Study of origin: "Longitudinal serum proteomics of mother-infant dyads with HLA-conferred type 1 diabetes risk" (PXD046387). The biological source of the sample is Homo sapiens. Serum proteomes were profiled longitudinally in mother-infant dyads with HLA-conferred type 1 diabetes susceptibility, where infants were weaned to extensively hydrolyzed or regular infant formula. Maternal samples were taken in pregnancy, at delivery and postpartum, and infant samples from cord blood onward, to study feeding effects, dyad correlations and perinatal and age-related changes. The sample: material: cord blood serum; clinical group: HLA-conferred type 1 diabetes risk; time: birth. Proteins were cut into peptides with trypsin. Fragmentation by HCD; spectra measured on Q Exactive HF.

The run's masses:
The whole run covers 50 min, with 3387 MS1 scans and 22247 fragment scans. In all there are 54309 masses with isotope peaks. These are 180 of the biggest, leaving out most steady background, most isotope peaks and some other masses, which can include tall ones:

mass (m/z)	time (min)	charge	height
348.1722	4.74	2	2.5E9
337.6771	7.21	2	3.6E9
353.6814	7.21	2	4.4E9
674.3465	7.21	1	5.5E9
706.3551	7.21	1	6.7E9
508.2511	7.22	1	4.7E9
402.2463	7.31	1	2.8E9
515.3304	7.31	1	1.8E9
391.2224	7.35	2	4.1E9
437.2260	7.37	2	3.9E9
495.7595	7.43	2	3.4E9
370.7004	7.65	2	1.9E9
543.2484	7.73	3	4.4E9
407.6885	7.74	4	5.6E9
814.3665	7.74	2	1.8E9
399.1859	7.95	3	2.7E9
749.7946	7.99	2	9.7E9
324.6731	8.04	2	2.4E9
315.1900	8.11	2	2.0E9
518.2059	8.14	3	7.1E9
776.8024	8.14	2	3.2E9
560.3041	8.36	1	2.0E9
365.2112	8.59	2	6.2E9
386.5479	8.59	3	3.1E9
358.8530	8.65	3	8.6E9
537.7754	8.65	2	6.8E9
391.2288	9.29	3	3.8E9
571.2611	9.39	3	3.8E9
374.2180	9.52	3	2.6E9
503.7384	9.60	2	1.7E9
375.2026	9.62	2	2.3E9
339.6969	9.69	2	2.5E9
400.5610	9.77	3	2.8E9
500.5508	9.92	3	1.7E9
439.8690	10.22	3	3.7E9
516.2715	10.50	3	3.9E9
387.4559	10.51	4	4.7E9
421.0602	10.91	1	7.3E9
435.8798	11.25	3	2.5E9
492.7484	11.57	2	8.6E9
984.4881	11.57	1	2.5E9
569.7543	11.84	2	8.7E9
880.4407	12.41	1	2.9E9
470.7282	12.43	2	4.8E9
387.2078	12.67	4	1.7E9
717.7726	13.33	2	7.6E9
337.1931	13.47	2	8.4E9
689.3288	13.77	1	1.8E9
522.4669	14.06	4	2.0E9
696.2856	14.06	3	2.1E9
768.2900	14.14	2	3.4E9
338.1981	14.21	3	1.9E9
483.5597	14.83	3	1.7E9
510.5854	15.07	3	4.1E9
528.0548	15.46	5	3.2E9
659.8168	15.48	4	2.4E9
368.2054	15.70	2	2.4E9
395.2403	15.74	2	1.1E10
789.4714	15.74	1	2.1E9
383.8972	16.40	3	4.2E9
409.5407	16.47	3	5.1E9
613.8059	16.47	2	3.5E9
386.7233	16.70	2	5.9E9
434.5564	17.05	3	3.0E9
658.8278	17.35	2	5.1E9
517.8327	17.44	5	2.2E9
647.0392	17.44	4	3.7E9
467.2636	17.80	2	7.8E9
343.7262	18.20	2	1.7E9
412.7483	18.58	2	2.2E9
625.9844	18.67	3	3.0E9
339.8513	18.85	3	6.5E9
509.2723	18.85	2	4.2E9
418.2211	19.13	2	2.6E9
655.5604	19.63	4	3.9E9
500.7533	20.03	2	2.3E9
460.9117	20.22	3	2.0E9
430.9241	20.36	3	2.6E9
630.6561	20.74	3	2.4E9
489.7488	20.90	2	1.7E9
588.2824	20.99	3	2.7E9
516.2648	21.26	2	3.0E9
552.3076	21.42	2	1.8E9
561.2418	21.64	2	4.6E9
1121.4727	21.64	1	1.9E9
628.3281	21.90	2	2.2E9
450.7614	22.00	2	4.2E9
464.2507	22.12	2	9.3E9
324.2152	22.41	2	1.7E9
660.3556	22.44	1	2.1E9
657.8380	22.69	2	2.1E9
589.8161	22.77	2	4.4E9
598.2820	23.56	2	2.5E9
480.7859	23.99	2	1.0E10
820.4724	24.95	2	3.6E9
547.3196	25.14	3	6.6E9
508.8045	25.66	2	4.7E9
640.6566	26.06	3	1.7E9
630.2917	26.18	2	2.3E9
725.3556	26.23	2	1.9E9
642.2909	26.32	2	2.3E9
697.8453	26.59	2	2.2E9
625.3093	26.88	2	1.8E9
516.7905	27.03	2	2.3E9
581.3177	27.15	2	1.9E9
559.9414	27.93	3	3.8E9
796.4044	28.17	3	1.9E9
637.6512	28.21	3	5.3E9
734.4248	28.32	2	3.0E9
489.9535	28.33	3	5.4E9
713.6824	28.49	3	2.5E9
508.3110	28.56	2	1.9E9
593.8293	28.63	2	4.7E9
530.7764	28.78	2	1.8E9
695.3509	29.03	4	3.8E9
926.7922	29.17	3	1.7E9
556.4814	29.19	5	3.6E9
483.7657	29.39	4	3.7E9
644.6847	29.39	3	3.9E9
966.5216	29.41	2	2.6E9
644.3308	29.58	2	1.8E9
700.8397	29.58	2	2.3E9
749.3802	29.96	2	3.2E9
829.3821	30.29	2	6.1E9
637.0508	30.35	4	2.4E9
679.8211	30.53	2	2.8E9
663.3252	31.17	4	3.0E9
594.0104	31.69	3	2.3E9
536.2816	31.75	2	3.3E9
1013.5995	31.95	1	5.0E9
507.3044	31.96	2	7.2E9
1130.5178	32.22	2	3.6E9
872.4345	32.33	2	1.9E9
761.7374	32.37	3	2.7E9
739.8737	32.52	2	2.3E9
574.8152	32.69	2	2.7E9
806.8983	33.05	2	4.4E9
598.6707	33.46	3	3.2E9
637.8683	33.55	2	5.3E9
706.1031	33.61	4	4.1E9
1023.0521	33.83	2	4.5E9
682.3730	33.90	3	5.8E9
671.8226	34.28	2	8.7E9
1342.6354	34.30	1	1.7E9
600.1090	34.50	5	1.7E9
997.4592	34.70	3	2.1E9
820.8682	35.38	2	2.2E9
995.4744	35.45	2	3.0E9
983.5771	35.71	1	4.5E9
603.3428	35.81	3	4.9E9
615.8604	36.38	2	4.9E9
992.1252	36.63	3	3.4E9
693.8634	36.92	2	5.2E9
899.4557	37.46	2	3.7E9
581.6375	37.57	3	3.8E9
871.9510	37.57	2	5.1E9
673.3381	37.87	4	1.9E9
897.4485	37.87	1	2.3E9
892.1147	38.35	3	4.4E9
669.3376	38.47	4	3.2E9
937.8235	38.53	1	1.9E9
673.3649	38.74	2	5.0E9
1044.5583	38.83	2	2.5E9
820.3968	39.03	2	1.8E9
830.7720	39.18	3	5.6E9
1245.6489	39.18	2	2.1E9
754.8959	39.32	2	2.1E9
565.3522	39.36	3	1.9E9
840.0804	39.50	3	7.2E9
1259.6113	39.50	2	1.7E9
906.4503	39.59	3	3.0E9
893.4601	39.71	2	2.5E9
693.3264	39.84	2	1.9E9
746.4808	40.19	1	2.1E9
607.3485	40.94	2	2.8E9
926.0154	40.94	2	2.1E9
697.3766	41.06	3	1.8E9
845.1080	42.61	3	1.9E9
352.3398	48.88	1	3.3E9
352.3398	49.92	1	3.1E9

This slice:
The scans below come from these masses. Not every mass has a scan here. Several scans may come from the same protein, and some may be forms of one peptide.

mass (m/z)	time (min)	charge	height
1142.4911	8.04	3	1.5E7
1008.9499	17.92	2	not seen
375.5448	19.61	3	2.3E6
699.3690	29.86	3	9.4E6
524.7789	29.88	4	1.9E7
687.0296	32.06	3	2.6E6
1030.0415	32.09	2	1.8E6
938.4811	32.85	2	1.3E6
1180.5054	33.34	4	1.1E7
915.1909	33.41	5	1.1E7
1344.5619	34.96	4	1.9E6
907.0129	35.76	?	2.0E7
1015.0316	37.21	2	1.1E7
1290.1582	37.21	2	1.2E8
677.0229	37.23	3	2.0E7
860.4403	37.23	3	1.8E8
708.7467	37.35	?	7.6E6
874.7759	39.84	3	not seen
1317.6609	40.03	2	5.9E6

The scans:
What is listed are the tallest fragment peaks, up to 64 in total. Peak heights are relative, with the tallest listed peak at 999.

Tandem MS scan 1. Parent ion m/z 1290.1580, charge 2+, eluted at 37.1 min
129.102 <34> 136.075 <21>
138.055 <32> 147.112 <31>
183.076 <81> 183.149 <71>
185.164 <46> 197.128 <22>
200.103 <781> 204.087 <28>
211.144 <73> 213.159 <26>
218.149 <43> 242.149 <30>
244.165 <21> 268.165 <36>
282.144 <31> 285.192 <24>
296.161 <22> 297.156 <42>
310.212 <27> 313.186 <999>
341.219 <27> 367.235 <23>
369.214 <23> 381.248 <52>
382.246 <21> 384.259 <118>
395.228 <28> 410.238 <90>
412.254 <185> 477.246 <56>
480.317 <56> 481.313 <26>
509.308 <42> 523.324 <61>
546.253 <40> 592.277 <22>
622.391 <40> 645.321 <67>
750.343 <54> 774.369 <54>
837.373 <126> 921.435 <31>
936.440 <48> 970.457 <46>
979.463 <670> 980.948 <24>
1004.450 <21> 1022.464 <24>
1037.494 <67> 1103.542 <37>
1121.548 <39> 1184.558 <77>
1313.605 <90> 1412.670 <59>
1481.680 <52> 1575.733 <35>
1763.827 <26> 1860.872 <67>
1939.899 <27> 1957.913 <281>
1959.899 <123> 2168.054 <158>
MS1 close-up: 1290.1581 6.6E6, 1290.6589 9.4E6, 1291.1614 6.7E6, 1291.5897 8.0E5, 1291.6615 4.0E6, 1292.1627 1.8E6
Interpreted peaks: 147.11 [y1 +K] | 218.15 [y2 +A] | 477.25 [y4 +C[+57.0215]V] | 592.28 [y5 +D] | 750.34 [y7 +GT] | 837.37 [y8 +S] | 936.44 [y9 +V] | 1037.49 [y10 +T] | 1184.56 [y11 +F] | 1313.61 [y12 +E] | 1412.67 [y13 +V] | 1575.73 [y14 +Y] | 1763.83 [y16 +ST] | 1860.87 [y17 +P] | 1957.91 [y18 +P] | 979.46 [y18++] | 2168.05 [y20 +PL] | 200.10 [b2 +AQ] | 313.19 [b3 +L] | 412.25 [b4 +V] | 509.31 [b5 +P] | 622.39 [b6 +L] | 129.10 [y1-H2O] | 1939.90 [y18-H2O] | 970.46 [y18-H2O++] | 183.08 [b2-NH3] | 296.16 [b3-NH3] | 395.23 [b4-NH3] | 285.19 [a3] | 384.26 [a4] | 481.31 [a5] | 183.15 [PL-CO internal] | 185.16 [LV-CO internal] | 197.13 [VP internal] | 211.14 [PL internal] | 213.16 [LV internal] | 242.15 [QL internal] | 282.14 [PPS internal] | 310.21 [LVP internal] | 341.22 [QLV internal] | 546.25 [PPSTY internal] | 645.32 [PPSTYV internal] | 136.08 [immonium Y]
Proposed peptide: AQLVPLPPSTYVEFTVSGTDC[+57.0215]VAK, probability 99%

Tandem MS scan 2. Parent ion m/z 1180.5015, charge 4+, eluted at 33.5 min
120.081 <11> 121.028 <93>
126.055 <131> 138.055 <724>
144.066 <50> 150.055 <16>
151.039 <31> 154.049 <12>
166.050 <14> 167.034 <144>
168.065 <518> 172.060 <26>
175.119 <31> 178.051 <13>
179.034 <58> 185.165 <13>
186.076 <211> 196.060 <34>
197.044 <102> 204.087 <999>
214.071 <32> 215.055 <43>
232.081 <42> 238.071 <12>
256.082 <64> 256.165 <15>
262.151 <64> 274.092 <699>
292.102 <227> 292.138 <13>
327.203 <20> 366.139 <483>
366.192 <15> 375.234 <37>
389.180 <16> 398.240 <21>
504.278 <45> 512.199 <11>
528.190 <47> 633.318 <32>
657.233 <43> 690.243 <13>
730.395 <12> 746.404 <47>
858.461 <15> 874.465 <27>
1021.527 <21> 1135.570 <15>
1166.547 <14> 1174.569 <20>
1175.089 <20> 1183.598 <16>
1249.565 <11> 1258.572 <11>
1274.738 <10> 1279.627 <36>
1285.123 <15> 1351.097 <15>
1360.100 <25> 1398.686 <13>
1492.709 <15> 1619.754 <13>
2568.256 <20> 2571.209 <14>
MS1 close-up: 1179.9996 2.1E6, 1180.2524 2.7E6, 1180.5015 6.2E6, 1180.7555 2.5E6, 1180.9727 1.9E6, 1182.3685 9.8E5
Interpreted peaks: no assignments
Proposed peptide: unidentified

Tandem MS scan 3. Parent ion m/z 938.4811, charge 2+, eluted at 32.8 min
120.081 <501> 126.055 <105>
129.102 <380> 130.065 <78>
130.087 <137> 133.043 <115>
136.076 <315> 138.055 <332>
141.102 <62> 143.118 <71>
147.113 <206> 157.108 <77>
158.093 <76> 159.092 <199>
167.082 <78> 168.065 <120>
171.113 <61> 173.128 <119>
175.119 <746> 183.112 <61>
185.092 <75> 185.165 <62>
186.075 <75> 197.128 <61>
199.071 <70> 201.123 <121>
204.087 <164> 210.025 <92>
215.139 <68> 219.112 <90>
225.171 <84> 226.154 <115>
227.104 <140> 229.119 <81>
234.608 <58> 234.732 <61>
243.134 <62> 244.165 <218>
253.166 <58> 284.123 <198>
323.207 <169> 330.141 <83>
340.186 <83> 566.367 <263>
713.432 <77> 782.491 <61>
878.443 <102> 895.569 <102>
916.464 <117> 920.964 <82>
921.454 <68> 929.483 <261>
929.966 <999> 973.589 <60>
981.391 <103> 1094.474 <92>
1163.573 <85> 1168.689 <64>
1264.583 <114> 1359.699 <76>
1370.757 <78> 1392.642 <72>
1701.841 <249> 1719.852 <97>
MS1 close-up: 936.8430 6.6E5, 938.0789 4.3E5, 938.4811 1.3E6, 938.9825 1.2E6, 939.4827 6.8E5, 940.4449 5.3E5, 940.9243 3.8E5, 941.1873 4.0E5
Interpreted peaks: 175.12 [y1 +R] | 981.39 [y9] | 1094.47 [y10 +I] | 1264.58 [y12 +GI] | 1392.64 [y13 +Q] | 1719.85 [y16 +LTL] | 782.49 [b7] | 895.57 [b8 +I] | 1168.69 [b10 +SW] | 1701.84 [b16] | 157.11 [y1-H2O] | 158.09 [y1-NH3] | 330.14 [y3-NH3] | 253.17 [b2-NH3] | 929.48 [parent-H2O++] | 929.97 [parent-NH3++] | 133.04 [immonium C(cam)] | 159.09 [immonium W]
Proposed peptide: RLTLQGIISWGSGC[+57.0215]GDR, probability 90%

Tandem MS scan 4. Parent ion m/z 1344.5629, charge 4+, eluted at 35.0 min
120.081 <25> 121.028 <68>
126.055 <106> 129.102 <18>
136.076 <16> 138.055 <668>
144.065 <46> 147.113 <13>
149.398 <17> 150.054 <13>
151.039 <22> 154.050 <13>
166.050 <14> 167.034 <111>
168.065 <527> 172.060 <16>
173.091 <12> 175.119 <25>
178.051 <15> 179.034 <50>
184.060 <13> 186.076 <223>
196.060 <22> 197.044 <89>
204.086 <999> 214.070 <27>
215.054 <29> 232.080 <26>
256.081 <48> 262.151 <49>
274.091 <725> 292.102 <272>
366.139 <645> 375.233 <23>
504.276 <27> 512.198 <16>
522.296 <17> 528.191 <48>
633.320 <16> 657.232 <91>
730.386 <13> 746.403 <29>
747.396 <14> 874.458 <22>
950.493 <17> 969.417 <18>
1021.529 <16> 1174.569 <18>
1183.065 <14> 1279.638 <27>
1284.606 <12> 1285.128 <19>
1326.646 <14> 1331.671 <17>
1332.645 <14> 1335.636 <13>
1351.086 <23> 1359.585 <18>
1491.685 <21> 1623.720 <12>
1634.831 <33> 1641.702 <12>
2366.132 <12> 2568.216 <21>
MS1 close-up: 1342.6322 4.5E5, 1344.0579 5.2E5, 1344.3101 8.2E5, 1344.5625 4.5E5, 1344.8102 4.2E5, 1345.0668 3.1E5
Interpreted peaks: 175.12 [y1 +R] | 262.15 [y2 +S] | 375.23 [y3 +I] | 504.28 [y4 +E] | 633.32 [y5 +E] | 746.40 [y6 +L] | 874.46 [y7 +Q] | 1021.53 [y8 +F] | 1279.64 [y11 +GSN] | 730.39 [b8] | 1491.69 [b15] | 138.06 [HexNAc fragment oxonium] | 144.07 [HexNAc fragment oxonium] | 168.07 [HexNAc-2H2O oxonium] | 186.08 [HexNAc-H2O oxonium] | 204.09 [HexNAc oxonium] | 366.14 [HexHexNAc oxonium] | 512.20 [HexHexNAcFuc oxonium] | 528.19 [Hex2HexNAc oxonium] | 1183.07 [Y0++] | 1284.61 [Y1++] | 2568.22 [Y1] | 120.08 [immonium F]
Proposed peptide: AALAAFNAQNNGSNFQLEEISR, glycosylated (about 3010 Da of glycan, composition uncertain), probability 90%

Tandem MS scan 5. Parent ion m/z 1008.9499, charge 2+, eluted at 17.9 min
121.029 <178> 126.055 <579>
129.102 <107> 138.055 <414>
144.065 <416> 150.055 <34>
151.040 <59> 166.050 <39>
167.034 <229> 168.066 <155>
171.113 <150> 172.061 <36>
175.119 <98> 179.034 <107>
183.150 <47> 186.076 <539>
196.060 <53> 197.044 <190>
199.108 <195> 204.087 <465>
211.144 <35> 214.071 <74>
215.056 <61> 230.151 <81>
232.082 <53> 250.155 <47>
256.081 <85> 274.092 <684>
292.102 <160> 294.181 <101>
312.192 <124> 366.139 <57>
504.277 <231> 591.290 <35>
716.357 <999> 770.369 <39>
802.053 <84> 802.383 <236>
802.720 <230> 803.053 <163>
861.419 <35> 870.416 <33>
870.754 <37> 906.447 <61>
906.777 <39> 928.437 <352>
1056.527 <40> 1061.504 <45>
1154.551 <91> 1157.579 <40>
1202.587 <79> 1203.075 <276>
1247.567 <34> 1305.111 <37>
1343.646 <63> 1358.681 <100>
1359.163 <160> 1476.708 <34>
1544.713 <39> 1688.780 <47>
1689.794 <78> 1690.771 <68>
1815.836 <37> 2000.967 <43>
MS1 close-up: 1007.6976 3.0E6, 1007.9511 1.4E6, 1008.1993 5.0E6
Interpreted peaks: no assignments
Proposed peptide: none found

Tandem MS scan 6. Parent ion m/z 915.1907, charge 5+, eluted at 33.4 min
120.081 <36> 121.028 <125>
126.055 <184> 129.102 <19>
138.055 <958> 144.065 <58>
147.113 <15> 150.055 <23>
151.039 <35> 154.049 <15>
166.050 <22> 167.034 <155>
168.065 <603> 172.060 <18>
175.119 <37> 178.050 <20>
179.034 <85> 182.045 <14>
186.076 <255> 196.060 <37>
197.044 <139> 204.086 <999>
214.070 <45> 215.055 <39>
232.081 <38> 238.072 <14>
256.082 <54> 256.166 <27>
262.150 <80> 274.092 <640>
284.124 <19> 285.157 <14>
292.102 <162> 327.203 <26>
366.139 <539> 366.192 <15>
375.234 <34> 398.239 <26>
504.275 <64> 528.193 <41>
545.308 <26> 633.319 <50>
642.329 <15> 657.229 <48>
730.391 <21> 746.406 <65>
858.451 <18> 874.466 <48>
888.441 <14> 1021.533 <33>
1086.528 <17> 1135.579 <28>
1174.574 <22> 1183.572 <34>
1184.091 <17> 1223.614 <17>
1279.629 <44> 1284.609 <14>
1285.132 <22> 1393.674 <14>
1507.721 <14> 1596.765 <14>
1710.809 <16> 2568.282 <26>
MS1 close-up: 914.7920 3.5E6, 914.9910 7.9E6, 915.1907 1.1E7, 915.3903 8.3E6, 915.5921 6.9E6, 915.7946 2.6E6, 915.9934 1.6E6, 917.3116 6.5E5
Interpreted peaks: no assignments
Proposed peptide: no peptide assigned

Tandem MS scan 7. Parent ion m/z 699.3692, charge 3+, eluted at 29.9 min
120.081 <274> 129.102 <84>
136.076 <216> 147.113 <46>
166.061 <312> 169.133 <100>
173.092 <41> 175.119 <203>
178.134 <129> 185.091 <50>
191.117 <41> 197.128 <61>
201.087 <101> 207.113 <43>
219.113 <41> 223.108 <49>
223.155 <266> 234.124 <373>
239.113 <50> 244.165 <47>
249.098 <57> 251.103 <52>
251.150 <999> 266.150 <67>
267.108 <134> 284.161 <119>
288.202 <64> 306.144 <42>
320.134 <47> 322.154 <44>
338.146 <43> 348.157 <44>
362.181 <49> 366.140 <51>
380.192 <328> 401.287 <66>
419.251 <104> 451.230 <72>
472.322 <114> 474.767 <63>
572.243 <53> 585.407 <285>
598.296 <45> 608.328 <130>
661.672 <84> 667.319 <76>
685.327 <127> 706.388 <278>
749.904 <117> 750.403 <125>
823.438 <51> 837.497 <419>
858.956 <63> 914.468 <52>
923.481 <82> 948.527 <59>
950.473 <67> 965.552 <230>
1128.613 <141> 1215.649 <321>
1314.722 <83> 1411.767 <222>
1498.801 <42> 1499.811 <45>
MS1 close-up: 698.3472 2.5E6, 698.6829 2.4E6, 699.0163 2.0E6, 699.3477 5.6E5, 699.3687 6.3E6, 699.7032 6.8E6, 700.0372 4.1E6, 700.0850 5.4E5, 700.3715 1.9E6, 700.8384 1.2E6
Interpreted peaks: 175.12 [y1 +R] | 288.20 [y2 +L] | 401.29 [y3 +L] | 472.32 [y4 +A] | 585.41 [y5 +L] | 837.50 [y7 +HD] | 419.25 [y7++] | 965.55 [y8 +Q] | 1128.61 [y9 +Y] | 1215.65 [y10 +S] | 608.33 [y10++] | 1314.72 [y11 +V] | 1411.77 [y12 +P] | 706.39 [y12++] | 1498.80 [y13 +S] | 749.90 [y13++] | 823.44 [y14++ +F] | 858.96 [y15++ +A] | 923.48 [y16++ +E] | 661.67 [y17+++ +H] | 251.15 [b2 +LH] | 380.19 [b3 +E] | 451.23 [b4 +A] | 598.30 [b5 +F] | 685.33 [b6 +S] | 948.53 [y8-NH3] | 474.77 [y8-NH3++] | 914.47 [y16-H2O++] | 362.18 [b3-H2O] | 667.32 [b6-H2O] | 950.47 [b9-H2O] | 223.16 [a2] | 169.13 [PV-CO internal] | 173.09 [EA-CO internal] | 185.09 [SP internal] | 191.12 [AF-CO internal] | 197.13 [PV internal] | 201.09 [EA internal] | 219.11 [AF internal] | 223.11 [SY-CO internal] | 239.11 [HE-CO internal] | 249.10 [HE-H2O internal] | 251.10 [SY internal] | 266.15 [SPV-H2O internal] | 267.11 [HE internal] | 284.16 [SPV internal] | 306.14 [AFS internal] | 320.13 [HEA-H2O internal] | 338.15 [HEA internal] | 348.16 [EAF internal] | 120.08 [immonium F] | 136.08 [immonium Y] | 750.40 [y13++ isotope] | 1499.81 [y13 isotope]
Proposed peptide: LHEAFSPVSYQHDLALLR, probability 99%

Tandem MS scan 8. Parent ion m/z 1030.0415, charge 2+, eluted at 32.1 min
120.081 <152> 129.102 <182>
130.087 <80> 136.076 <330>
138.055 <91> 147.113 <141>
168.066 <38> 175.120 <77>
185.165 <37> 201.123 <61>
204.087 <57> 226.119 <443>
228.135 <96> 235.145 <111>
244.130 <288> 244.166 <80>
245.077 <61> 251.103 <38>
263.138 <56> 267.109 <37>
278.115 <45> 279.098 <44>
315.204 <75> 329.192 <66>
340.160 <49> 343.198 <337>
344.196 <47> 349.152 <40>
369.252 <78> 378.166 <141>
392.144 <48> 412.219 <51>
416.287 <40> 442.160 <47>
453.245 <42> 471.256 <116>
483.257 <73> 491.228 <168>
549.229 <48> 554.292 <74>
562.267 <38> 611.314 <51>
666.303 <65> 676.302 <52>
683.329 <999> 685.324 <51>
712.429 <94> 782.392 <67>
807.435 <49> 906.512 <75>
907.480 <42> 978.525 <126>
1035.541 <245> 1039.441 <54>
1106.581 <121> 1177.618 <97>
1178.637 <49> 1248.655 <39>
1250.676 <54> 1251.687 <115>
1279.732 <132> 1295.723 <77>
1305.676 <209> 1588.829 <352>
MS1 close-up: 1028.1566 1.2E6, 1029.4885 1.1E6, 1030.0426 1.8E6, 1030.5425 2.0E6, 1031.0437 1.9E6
Interpreted peaks: 175.12 [y1 +R] | 329.19 [y3 +PG] | 683.33 [y6 +PPC[+57.0215]] | 782.39 [y7 +V] | 978.53 [y9 +PV] | 1035.54 [y10 +G] | 1106.58 [y11 +A] | 1177.62 [y12 +A] | 1248.66 [y13 +A] | 1305.68 [y14 +G] | 1588.83 [y17 +PSV] | 244.13 [b2 +[+43.0058]-TV] | 343.20 [b3 +V] | 471.26 [b4 +Q] | 666.30 [y6-NH3] | 226.12 [b2-H2O] | 453.25 [b4-H2O] | 315.20 [a3] | 228.14 [VQ internal] | 412.22 [VQPS internal] | 483.26 [PSVGAA internal]
Proposed peptide: [+43.0058]-TVVQPSVGAAAGPVVPPC[+57.0215]PGR, probability 85%

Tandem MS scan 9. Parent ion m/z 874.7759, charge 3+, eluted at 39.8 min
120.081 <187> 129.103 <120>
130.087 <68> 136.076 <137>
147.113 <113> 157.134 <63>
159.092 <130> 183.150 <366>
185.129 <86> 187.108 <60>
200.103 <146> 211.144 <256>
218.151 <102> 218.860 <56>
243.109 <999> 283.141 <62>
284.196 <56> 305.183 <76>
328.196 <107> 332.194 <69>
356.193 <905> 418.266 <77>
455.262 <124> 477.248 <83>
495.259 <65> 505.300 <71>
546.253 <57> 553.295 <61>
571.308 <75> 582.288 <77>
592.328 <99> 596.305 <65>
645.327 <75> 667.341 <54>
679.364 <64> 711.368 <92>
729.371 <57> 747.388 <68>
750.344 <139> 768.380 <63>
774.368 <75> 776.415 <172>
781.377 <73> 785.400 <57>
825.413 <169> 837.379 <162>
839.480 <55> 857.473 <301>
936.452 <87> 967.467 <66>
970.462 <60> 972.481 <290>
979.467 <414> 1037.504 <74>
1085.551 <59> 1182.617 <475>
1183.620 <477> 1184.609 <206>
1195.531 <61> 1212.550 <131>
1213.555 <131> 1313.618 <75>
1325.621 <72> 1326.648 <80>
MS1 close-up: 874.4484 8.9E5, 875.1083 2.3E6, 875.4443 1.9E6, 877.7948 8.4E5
Against scan 1, this peptide measures about 43.00 Da heavier. The peaks in common include that scan's y2, y4, y7, y8, y9, y10, y12 and y18++. Shifted by that mass: that scan's b2 to 243.11, b3 to 356.19, b4 to 455.26.
Interpreted peaks: 147.11 [y1 +K] | 218.15 [y2 +A] | 477.25 [y4 +C[+57.0215]V] | 750.34 [y7 +GTD] | 837.38 [y8 +S] | 936.45 [y9 +V] | 1037.50 [y10 +T] | 1313.62 [y12 +EF] | 979.47 [y18++] | 243.11 [b2 +[+43.0058]-AQ] | 356.19 [b3 +L] | 455.26 [b4 +V] | 129.10 [y1-H2O] | 130.09 [y1-NH3] | 970.46 [y18-H2O++] | 328.20 [a3] | 183.15 [PL-CO internal] | 187.11 [VS internal] | 211.14 [PL internal] | 546.25 [PPSTY internal] | 645.33 [PPSTYV internal] | 120.08 [immonium F] | 136.08 [immonium Y]
Proposed peptide: [+43.0058]-AQLVPLPPSTYVEFTVSGTDC[+57.0215]VAK, probability 85%

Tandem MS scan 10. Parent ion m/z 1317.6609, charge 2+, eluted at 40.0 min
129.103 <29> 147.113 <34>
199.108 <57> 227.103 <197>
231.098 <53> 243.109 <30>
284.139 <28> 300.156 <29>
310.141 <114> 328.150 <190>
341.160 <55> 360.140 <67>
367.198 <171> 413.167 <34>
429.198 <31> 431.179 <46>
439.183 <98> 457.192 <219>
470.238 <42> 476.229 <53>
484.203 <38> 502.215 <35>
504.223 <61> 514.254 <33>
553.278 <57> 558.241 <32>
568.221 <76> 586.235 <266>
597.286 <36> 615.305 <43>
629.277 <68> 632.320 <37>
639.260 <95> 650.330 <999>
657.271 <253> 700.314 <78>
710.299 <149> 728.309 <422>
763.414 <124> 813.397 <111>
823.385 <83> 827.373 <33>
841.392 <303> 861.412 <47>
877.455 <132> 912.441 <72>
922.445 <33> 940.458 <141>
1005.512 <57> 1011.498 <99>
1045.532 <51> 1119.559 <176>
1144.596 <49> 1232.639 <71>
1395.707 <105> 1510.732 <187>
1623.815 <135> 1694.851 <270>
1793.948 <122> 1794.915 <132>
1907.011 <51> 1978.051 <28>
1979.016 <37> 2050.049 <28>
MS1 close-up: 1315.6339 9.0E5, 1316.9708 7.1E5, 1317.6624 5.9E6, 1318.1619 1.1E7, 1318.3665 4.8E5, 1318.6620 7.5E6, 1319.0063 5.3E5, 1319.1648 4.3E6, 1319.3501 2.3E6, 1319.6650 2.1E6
Interpreted peaks: 147.11 [y1 +K] | 367.20 [y3 +GY] | 553.28 [y4 +W] | 650.33 [y5 +P] | 763.41 [y6 +L] | 877.46 [y7 +N] | 1005.51 [y8 +Q] | 1119.56 [y9 +N] | 1232.64 [y10 +I] | 1395.71 [y11 +Y] | 1510.73 [y12 +D] | 1623.82 [y13 +I] | 1694.85 [y14 +A] | 1907.01 [y16 +LV] | 1978.05 [y17 +A] | 227.10 [b2 +PE] | 328.15 [b3 +T] | 457.19 [b4 +E] | 586.24 [b5 +E] | 657.27 [b6 +A] | 728.31 [b7 +A] | 841.39 [b8 +L] | 940.46 [b9 +V] | 1011.50 [b10 +A] | 129.10 [y1-H2O] | 310.14 [b3-H2O] | 439.18 [b4-H2O] | 568.22 [b5-H2O] | 639.26 [b6-H2O] | 710.30 [b7-H2O] | 823.39 [b8-H2O] | 922.45 [b9-H2O] | 199.11 [a2] | 300.16 [a3] | 429.20 [a4] | 558.24 [a5] | 629.28 [a6] | 700.31 [a7] | 813.40 [a8] | 231.10 [ET internal] | 243.11 [NQ internal] | 284.14 [PW internal] | 341.16 [PWG internal] | 360.14 [ETE internal] | 431.18 [TEEA internal] | 470.24 [INQN internal] | 504.22 [PWGY internal]
Proposed peptide: PETEEAALVAIDYINQNLPWGYK, probability 99%

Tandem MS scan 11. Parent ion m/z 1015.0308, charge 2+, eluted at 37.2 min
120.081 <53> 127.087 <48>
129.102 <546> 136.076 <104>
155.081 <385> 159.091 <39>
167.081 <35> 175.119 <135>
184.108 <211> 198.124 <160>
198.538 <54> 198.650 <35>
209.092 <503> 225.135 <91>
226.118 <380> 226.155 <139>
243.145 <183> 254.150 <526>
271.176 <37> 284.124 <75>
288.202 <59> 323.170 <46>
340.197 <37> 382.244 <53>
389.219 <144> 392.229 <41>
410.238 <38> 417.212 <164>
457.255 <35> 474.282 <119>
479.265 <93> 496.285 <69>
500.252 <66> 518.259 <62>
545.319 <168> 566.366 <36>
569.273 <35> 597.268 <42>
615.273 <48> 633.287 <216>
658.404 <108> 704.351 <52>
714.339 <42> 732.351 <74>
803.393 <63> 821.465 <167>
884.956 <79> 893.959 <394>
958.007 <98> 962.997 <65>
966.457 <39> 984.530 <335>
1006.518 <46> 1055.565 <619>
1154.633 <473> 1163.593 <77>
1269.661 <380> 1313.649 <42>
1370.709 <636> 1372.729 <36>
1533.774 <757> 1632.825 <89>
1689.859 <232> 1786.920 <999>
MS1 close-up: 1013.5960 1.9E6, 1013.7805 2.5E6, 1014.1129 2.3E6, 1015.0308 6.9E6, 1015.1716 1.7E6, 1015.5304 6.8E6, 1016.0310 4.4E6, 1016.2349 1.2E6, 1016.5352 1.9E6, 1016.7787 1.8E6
Interpreted peaks: 175.12 [y1 +R] | 288.20 [y2 +I] | 474.28 [y3 +W] | 545.32 [y4 +A] | 658.40 [y5 +L] | 821.47 [y6 +Y] | 984.53 [y7 +Y] | 1055.57 [y8 +A] | 1154.63 [y9 +V] | 1269.66 [y10 +D] | 1370.71 [y11 +T] | 1533.77 [y12 +Y] | 1632.83 [y13 +V] | 1689.86 [y14 +G] | 1786.92 [y15 +P] | 893.96 [y15++] | 958.01 [y16++ +K] | 243.15 [b2 +NK] | 340.20 [b3 +P] | 496.29 [b5 +GV] | 271.18 [y2-NH3] | 457.26 [y3-NH3] | 884.96 [y15-H2O++] | 225.14 [b2-H2O] | 226.12 [b2-NH3] | 323.17 [b3-NH3] | 479.27 [b5-NH3] | 1006.52 [parent-NH3++] | 127.09 [PG-CO internal] | 155.08 [PG internal] | 226.16 [KP internal] | 254.15 [PGV internal] | 382.24 [KPGV internal] | 417.21 [PGVY internal] | 518.26 [PGVYT internal] | 633.29 [PGVYTD internal] | 136.08 [immonium Y] | 159.09 [immonium W]
Proposed peptide: NKPGVYTDVAYYLAWIR, probability 99%

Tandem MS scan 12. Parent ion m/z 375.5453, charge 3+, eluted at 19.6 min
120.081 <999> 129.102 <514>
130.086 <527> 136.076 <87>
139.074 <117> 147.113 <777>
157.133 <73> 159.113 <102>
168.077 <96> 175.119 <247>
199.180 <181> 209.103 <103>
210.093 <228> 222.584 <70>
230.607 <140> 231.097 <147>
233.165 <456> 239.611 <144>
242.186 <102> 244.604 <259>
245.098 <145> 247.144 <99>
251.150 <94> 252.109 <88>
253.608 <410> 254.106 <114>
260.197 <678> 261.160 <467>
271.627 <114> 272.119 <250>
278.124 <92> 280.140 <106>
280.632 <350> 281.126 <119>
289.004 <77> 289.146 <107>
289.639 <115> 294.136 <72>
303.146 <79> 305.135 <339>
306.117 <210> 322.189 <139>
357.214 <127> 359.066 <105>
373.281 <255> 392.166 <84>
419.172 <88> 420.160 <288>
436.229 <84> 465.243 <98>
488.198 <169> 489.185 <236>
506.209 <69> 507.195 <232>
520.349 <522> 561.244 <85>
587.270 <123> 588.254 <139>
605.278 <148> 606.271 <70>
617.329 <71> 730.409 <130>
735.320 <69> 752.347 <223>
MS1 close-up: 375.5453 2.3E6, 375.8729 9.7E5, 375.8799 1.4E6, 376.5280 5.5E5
Interpreted peaks: 147.11 [y1 +K] | 260.20 [y2 +L] | 373.28 [y3 +L] | 520.35 [y4 +F] | 605.28 [b5] | 752.35 [b6 +F] | 129.10 [y1-H2O] | 130.09 [y1-NH3] | 242.19 [y2-H2O] | 587.27 [b5-H2O] | 120.08 [immonium F]
Proposed peptide: MLSC[+57.0215]LFLLK, probability 99%

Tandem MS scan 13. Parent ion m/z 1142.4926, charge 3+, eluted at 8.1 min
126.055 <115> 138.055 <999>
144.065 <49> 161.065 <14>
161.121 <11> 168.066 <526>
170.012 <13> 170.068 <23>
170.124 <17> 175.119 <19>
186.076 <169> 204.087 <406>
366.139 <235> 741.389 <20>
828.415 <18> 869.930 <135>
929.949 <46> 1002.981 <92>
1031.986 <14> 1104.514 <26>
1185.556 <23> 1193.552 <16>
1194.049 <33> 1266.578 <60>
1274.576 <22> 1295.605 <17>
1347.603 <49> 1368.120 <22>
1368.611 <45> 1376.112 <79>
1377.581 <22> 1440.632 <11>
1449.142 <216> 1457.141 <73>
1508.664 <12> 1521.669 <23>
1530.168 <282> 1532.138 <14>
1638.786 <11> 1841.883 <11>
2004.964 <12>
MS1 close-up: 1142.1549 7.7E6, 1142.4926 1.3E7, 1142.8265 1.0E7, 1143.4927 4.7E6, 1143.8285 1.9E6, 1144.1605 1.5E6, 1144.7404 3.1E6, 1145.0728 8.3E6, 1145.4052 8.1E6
Interpreted peaks: no assignments
Proposed peptide: no reliable match

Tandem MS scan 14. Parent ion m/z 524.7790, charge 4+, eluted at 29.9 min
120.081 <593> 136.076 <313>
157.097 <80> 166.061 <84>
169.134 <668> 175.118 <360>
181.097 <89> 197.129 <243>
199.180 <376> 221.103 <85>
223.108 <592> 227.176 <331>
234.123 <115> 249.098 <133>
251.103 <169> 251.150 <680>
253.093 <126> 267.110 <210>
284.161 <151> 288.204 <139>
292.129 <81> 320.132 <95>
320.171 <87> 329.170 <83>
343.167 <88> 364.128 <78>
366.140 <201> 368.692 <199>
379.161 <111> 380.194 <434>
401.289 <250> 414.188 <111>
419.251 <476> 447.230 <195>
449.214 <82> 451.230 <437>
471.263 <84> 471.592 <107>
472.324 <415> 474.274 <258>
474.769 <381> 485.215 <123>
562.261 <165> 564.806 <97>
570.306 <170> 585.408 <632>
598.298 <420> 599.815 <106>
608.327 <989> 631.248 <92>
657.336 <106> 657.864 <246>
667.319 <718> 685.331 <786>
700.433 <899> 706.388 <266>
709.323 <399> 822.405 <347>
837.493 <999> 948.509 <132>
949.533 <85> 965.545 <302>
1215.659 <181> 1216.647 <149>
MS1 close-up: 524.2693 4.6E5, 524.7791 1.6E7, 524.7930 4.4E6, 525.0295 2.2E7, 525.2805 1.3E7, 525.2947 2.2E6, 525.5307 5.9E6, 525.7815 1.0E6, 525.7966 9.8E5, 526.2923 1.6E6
The same neutral mass as scan 7, at another charge and at about the same time. Shared peaks include scan 7's y4, y5, y7, y7++, y8, y10, y10++ and y12++.
Interpreted peaks: 175.12 [y1 +R] | 288.20 [y2 +L] | 401.29 [y3 +L] | 472.32 [y4 +A] | 585.41 [y5 +L] | 700.43 [y6 +D] | 837.49 [y7 +H] | 419.25 [y7++] | 965.55 [y8 +Q] | 564.81 [y9++ +Y] | 1215.66 [y10 +S] | 608.33 [y10++] | 657.86 [y11++ +V] | 706.39 [y12++ +P] | 471.26 [y12+++] | 251.15 [b2 +LH] | 380.19 [b3 +E] | 451.23 [b4 +A] | 598.30 [b5 +F] | 685.33 [b6 +S] | 343.17 [b6++] | 474.27 [y8-H2O++] | 474.77 [y8-NH3++] | 599.82 [y10-NH3++] | 667.32 [b6-H2O] | 570.31 [a5] | 657.34 [a6] | 169.13 [PV-CO internal] | 197.13 [PV internal] | 199.18 [LL-CO internal] | 223.11 [SY-CO internal] | 227.18 [LL internal] | 249.10 [HE-H2O internal] | 251.10 [SY internal] | 253.09 [HD internal] | 267.11 [HE internal] | 284.16 [SPV internal] | 292.13 [YQ internal] | 379.16 [SYQ internal] | 485.22 [HEAF internal] | 120.08 [immonium F] | 136.08 [immonium Y]
Proposed peptide: LHEAFSPVSYQHDLALLR, probability 99%

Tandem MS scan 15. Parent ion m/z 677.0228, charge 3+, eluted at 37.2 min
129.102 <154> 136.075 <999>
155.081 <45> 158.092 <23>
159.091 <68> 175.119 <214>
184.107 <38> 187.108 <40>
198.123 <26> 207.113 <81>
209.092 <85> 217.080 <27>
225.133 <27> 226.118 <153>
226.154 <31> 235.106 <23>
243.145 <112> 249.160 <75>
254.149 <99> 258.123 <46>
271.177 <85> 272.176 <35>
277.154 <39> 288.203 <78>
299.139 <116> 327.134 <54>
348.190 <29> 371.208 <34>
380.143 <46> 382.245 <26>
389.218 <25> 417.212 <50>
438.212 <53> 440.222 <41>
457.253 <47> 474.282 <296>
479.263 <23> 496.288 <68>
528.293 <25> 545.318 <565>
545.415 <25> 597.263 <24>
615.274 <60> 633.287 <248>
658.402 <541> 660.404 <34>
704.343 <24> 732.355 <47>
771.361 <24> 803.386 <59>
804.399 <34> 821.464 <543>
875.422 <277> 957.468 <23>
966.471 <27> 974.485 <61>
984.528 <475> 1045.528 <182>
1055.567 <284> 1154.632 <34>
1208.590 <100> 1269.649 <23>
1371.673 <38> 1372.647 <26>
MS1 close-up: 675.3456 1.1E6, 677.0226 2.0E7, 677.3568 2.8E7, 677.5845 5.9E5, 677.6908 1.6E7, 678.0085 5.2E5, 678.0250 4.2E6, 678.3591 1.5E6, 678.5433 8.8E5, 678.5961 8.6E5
Same neutral mass as scan 11, in a different charge state and at about the same time. Shared peaks include scan 11's y3, y4, y5, y6, y7, y8, y9 and y10.
Interpreted peaks: 175.12 [y1 +R] | 288.20 [y2 +I] | 474.28 [y3 +W] | 545.32 [y4 +A] | 658.40 [y5 +L] | 821.46 [y6 +Y] | 984.53 [y7 +Y] | 1055.57 [y8 +A] | 1154.63 [y9 +V] | 1269.65 [y10 +D] | 243.15 [b2 +NK] | 496.29 [b5 +PGV] | 875.42 [b8 +YTD] | 438.21 [b8++] | 974.49 [b9 +V] | 1045.53 [b10 +A] | 1208.59 [b11 +Y] | 158.09 [y1-NH3] | 271.18 [y2-NH3] | 457.25 [y3-NH3] | 225.13 [b2-H2O] | 226.12 [b2-NH3] | 479.26 [b5-NH3] | 957.47 [b9-NH3] | 155.08 [PG internal] | 207.11 [AY-CO internal] | 217.08 [TD internal] | 226.15 [KP internal] | 235.11 [AY internal] | 249.16 [YL-CO internal] | 254.15 [PGV internal] | 258.12 [AW internal] | 277.15 [YL internal] | 299.14 [YY-CO internal] | 327.13 [YY internal] | 348.19 [YLA internal] | 371.21 [LAW internal] | 380.14 [YTD internal] | 382.25 [KPGV internal] | 417.21 [PGVY internal] | 633.29 [PGVYTD internal] | 136.08 [immonium Y] | 159.09 [immonium W]
Proposed peptide: NKPGVYTDVAYYLAWIR, probability 98%

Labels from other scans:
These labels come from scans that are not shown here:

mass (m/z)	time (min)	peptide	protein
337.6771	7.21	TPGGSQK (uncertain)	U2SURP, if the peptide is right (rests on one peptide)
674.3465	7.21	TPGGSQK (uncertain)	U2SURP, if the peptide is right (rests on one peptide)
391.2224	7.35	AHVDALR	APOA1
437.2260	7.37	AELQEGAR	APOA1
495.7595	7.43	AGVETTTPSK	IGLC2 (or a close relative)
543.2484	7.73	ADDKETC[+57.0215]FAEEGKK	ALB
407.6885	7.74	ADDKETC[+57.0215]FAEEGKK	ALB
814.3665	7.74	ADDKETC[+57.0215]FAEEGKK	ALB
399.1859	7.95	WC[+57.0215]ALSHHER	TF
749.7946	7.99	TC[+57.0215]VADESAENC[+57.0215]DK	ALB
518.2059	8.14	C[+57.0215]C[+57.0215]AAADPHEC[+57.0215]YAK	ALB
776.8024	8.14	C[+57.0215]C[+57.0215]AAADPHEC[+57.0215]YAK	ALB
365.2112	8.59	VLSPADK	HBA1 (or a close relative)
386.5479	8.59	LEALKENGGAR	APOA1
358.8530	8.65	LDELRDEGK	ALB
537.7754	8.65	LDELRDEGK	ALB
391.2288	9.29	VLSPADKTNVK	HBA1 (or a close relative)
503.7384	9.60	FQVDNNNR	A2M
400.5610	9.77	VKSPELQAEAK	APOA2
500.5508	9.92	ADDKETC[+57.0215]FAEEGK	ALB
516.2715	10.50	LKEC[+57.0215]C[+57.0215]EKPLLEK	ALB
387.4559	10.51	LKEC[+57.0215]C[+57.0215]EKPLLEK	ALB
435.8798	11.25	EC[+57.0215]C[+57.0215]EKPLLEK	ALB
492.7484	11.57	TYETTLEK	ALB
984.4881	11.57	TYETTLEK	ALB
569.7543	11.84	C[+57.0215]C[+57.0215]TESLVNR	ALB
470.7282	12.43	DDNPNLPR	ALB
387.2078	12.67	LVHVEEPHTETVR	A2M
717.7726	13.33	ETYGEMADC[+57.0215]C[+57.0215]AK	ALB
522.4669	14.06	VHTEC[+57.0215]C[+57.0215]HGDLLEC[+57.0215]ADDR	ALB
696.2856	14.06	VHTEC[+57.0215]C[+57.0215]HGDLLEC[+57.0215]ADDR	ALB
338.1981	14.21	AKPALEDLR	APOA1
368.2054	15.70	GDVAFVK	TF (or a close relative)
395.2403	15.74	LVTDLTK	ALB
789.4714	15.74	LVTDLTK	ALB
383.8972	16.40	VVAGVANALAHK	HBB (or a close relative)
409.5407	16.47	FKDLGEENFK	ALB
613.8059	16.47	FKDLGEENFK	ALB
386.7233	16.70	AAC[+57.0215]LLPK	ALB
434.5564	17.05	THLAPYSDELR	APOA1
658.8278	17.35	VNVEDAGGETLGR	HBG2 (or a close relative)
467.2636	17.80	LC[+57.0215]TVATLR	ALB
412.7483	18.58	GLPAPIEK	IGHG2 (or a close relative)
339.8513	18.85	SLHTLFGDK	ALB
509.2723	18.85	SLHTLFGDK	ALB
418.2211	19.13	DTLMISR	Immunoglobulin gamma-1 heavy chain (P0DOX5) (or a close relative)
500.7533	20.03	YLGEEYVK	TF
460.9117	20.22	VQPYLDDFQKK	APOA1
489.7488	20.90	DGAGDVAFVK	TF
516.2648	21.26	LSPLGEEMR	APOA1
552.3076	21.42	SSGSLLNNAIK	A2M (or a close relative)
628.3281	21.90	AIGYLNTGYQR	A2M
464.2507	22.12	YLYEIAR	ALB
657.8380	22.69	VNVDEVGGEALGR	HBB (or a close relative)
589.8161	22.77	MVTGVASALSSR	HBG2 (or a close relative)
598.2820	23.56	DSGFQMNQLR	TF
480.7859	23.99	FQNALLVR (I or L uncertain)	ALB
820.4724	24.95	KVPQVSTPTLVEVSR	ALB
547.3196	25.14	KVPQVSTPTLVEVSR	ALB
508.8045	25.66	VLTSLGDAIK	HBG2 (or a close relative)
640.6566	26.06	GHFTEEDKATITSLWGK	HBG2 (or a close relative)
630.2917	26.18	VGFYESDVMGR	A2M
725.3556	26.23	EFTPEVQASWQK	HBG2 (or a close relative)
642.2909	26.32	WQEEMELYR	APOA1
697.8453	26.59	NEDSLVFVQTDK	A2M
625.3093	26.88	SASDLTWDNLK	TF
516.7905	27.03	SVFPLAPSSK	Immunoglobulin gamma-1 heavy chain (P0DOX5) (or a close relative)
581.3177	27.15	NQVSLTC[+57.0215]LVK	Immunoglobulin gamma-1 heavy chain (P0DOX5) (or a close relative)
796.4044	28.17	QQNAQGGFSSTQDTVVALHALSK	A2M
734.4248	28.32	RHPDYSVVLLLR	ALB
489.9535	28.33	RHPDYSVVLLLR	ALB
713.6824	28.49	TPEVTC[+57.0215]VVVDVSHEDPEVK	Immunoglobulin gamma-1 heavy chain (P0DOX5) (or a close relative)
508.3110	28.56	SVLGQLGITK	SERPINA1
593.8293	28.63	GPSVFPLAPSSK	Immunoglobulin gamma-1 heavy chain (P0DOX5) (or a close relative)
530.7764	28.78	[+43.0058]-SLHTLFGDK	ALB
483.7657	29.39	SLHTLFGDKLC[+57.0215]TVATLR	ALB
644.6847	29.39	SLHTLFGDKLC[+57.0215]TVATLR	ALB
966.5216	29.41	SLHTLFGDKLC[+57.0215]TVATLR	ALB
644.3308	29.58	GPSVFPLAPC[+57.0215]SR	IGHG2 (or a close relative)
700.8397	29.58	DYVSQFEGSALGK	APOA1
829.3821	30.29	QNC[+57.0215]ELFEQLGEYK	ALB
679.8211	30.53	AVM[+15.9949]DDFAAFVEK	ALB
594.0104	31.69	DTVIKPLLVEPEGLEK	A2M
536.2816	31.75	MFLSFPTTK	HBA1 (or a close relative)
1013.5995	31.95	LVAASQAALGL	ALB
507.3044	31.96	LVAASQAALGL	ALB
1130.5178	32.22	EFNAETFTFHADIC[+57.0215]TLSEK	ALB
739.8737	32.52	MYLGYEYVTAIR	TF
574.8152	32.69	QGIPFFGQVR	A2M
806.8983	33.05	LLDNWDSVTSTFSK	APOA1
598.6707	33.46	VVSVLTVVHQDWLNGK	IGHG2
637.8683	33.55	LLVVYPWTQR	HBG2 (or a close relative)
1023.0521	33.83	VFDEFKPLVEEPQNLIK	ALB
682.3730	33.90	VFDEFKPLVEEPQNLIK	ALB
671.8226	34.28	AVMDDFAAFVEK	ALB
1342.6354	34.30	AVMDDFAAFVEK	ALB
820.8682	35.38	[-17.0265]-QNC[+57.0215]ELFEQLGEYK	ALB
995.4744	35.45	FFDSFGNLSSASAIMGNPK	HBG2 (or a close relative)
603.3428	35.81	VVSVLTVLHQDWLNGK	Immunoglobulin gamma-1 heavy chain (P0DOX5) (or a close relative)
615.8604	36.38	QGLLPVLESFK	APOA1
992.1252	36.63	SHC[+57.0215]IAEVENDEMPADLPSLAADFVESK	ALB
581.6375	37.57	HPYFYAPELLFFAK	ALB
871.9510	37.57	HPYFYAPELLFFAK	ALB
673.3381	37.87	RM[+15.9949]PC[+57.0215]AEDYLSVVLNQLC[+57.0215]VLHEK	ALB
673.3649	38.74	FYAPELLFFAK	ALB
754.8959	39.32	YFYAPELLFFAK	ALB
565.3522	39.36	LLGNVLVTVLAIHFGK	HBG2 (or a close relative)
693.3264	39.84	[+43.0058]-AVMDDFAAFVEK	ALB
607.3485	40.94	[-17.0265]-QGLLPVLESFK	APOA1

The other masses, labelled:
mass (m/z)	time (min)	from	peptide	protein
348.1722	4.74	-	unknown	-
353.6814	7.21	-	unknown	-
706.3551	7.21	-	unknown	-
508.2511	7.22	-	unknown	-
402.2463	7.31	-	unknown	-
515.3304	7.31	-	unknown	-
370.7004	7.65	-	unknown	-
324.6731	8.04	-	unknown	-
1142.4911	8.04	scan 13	unknown	-
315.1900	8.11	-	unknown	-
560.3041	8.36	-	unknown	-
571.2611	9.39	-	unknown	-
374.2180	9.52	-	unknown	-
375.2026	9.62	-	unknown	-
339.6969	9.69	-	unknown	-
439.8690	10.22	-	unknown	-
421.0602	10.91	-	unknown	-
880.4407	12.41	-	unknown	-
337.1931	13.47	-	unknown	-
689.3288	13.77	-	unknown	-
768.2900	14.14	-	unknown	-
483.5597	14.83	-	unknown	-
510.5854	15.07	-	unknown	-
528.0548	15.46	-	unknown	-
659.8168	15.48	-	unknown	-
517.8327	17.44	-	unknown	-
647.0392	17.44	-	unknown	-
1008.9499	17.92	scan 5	unknown	-
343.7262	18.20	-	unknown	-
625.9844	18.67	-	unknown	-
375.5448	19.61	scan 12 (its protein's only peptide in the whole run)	MLSC[+57.0215]LFLLK	WFDC3 (rests on one peptide)
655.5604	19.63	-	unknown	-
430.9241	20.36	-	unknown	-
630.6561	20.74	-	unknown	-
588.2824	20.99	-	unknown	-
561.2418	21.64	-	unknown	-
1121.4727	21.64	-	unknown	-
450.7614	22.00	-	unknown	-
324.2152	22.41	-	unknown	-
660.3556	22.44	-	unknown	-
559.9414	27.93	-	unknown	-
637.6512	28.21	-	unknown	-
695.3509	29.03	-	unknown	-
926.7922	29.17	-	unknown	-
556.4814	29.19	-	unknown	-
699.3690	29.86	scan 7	LHEAFSPVSYQHDLALLR	F12
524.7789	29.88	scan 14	LHEAFSPVSYQHDLALLR	F12
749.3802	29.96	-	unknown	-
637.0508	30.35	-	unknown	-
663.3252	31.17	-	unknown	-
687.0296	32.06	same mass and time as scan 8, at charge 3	[+43.0058]-TVVQPSVGAAAGPVVPPC[+57.0215]PGR	AHSG
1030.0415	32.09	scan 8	[+43.0058]-TVVQPSVGAAAGPVVPPC[+57.0215]PGR	AHSG
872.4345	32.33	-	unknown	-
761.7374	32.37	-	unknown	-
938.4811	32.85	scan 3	RLTLQGIISWGSGC[+57.0215]GDR	F12
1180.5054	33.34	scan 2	unknown	-
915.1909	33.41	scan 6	unknown	-
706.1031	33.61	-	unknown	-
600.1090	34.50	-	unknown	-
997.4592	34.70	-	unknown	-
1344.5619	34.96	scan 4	AALAAFNAQNNGSNFQLEEISR plus an N-glycan near 3010 Da; its composition is open	AHSG
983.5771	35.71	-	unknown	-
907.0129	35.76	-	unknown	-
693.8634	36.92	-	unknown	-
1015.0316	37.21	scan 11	NKPGVYTDVAYYLAWIR	F12
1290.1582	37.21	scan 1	AQLVPLPPSTYVEFTVSGTDC[+57.0215]VAK	AHSG
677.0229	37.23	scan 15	NKPGVYTDVAYYLAWIR	F12
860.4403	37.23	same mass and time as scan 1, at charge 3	AQLVPLPPSTYVEFTVSGTDC[+57.0215]VAK	AHSG
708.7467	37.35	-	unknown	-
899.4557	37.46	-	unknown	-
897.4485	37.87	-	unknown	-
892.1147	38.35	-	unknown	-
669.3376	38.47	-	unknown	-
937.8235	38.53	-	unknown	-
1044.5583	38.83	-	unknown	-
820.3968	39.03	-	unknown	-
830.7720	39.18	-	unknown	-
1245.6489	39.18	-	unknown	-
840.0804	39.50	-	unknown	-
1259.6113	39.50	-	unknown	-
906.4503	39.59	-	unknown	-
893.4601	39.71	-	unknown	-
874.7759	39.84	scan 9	[+43.0058]-AQLVPLPPSTYVEFTVSGTDC[+57.0215]VAK	AHSG
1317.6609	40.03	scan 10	PETEEAALVAIDYINQNLPWGYK	AHSG
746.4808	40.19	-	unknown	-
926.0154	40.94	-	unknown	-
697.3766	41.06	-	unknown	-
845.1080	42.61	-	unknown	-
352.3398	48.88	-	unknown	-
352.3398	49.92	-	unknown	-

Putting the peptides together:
- Scans 1, 4, 8, 9 and 10: 4 peptides of Alpha-2-HS-glycoprotein (AHSG, P02765). These scans cover residues 35-57, 166-211 and 341-361 of its 367 residues.
- Scans 3, 7, 11, 14 and 15: 3 peptides of Coagulation factor XII (F12, P00748). These scans cover residues 449-466 and 577-610 of its 615 residues.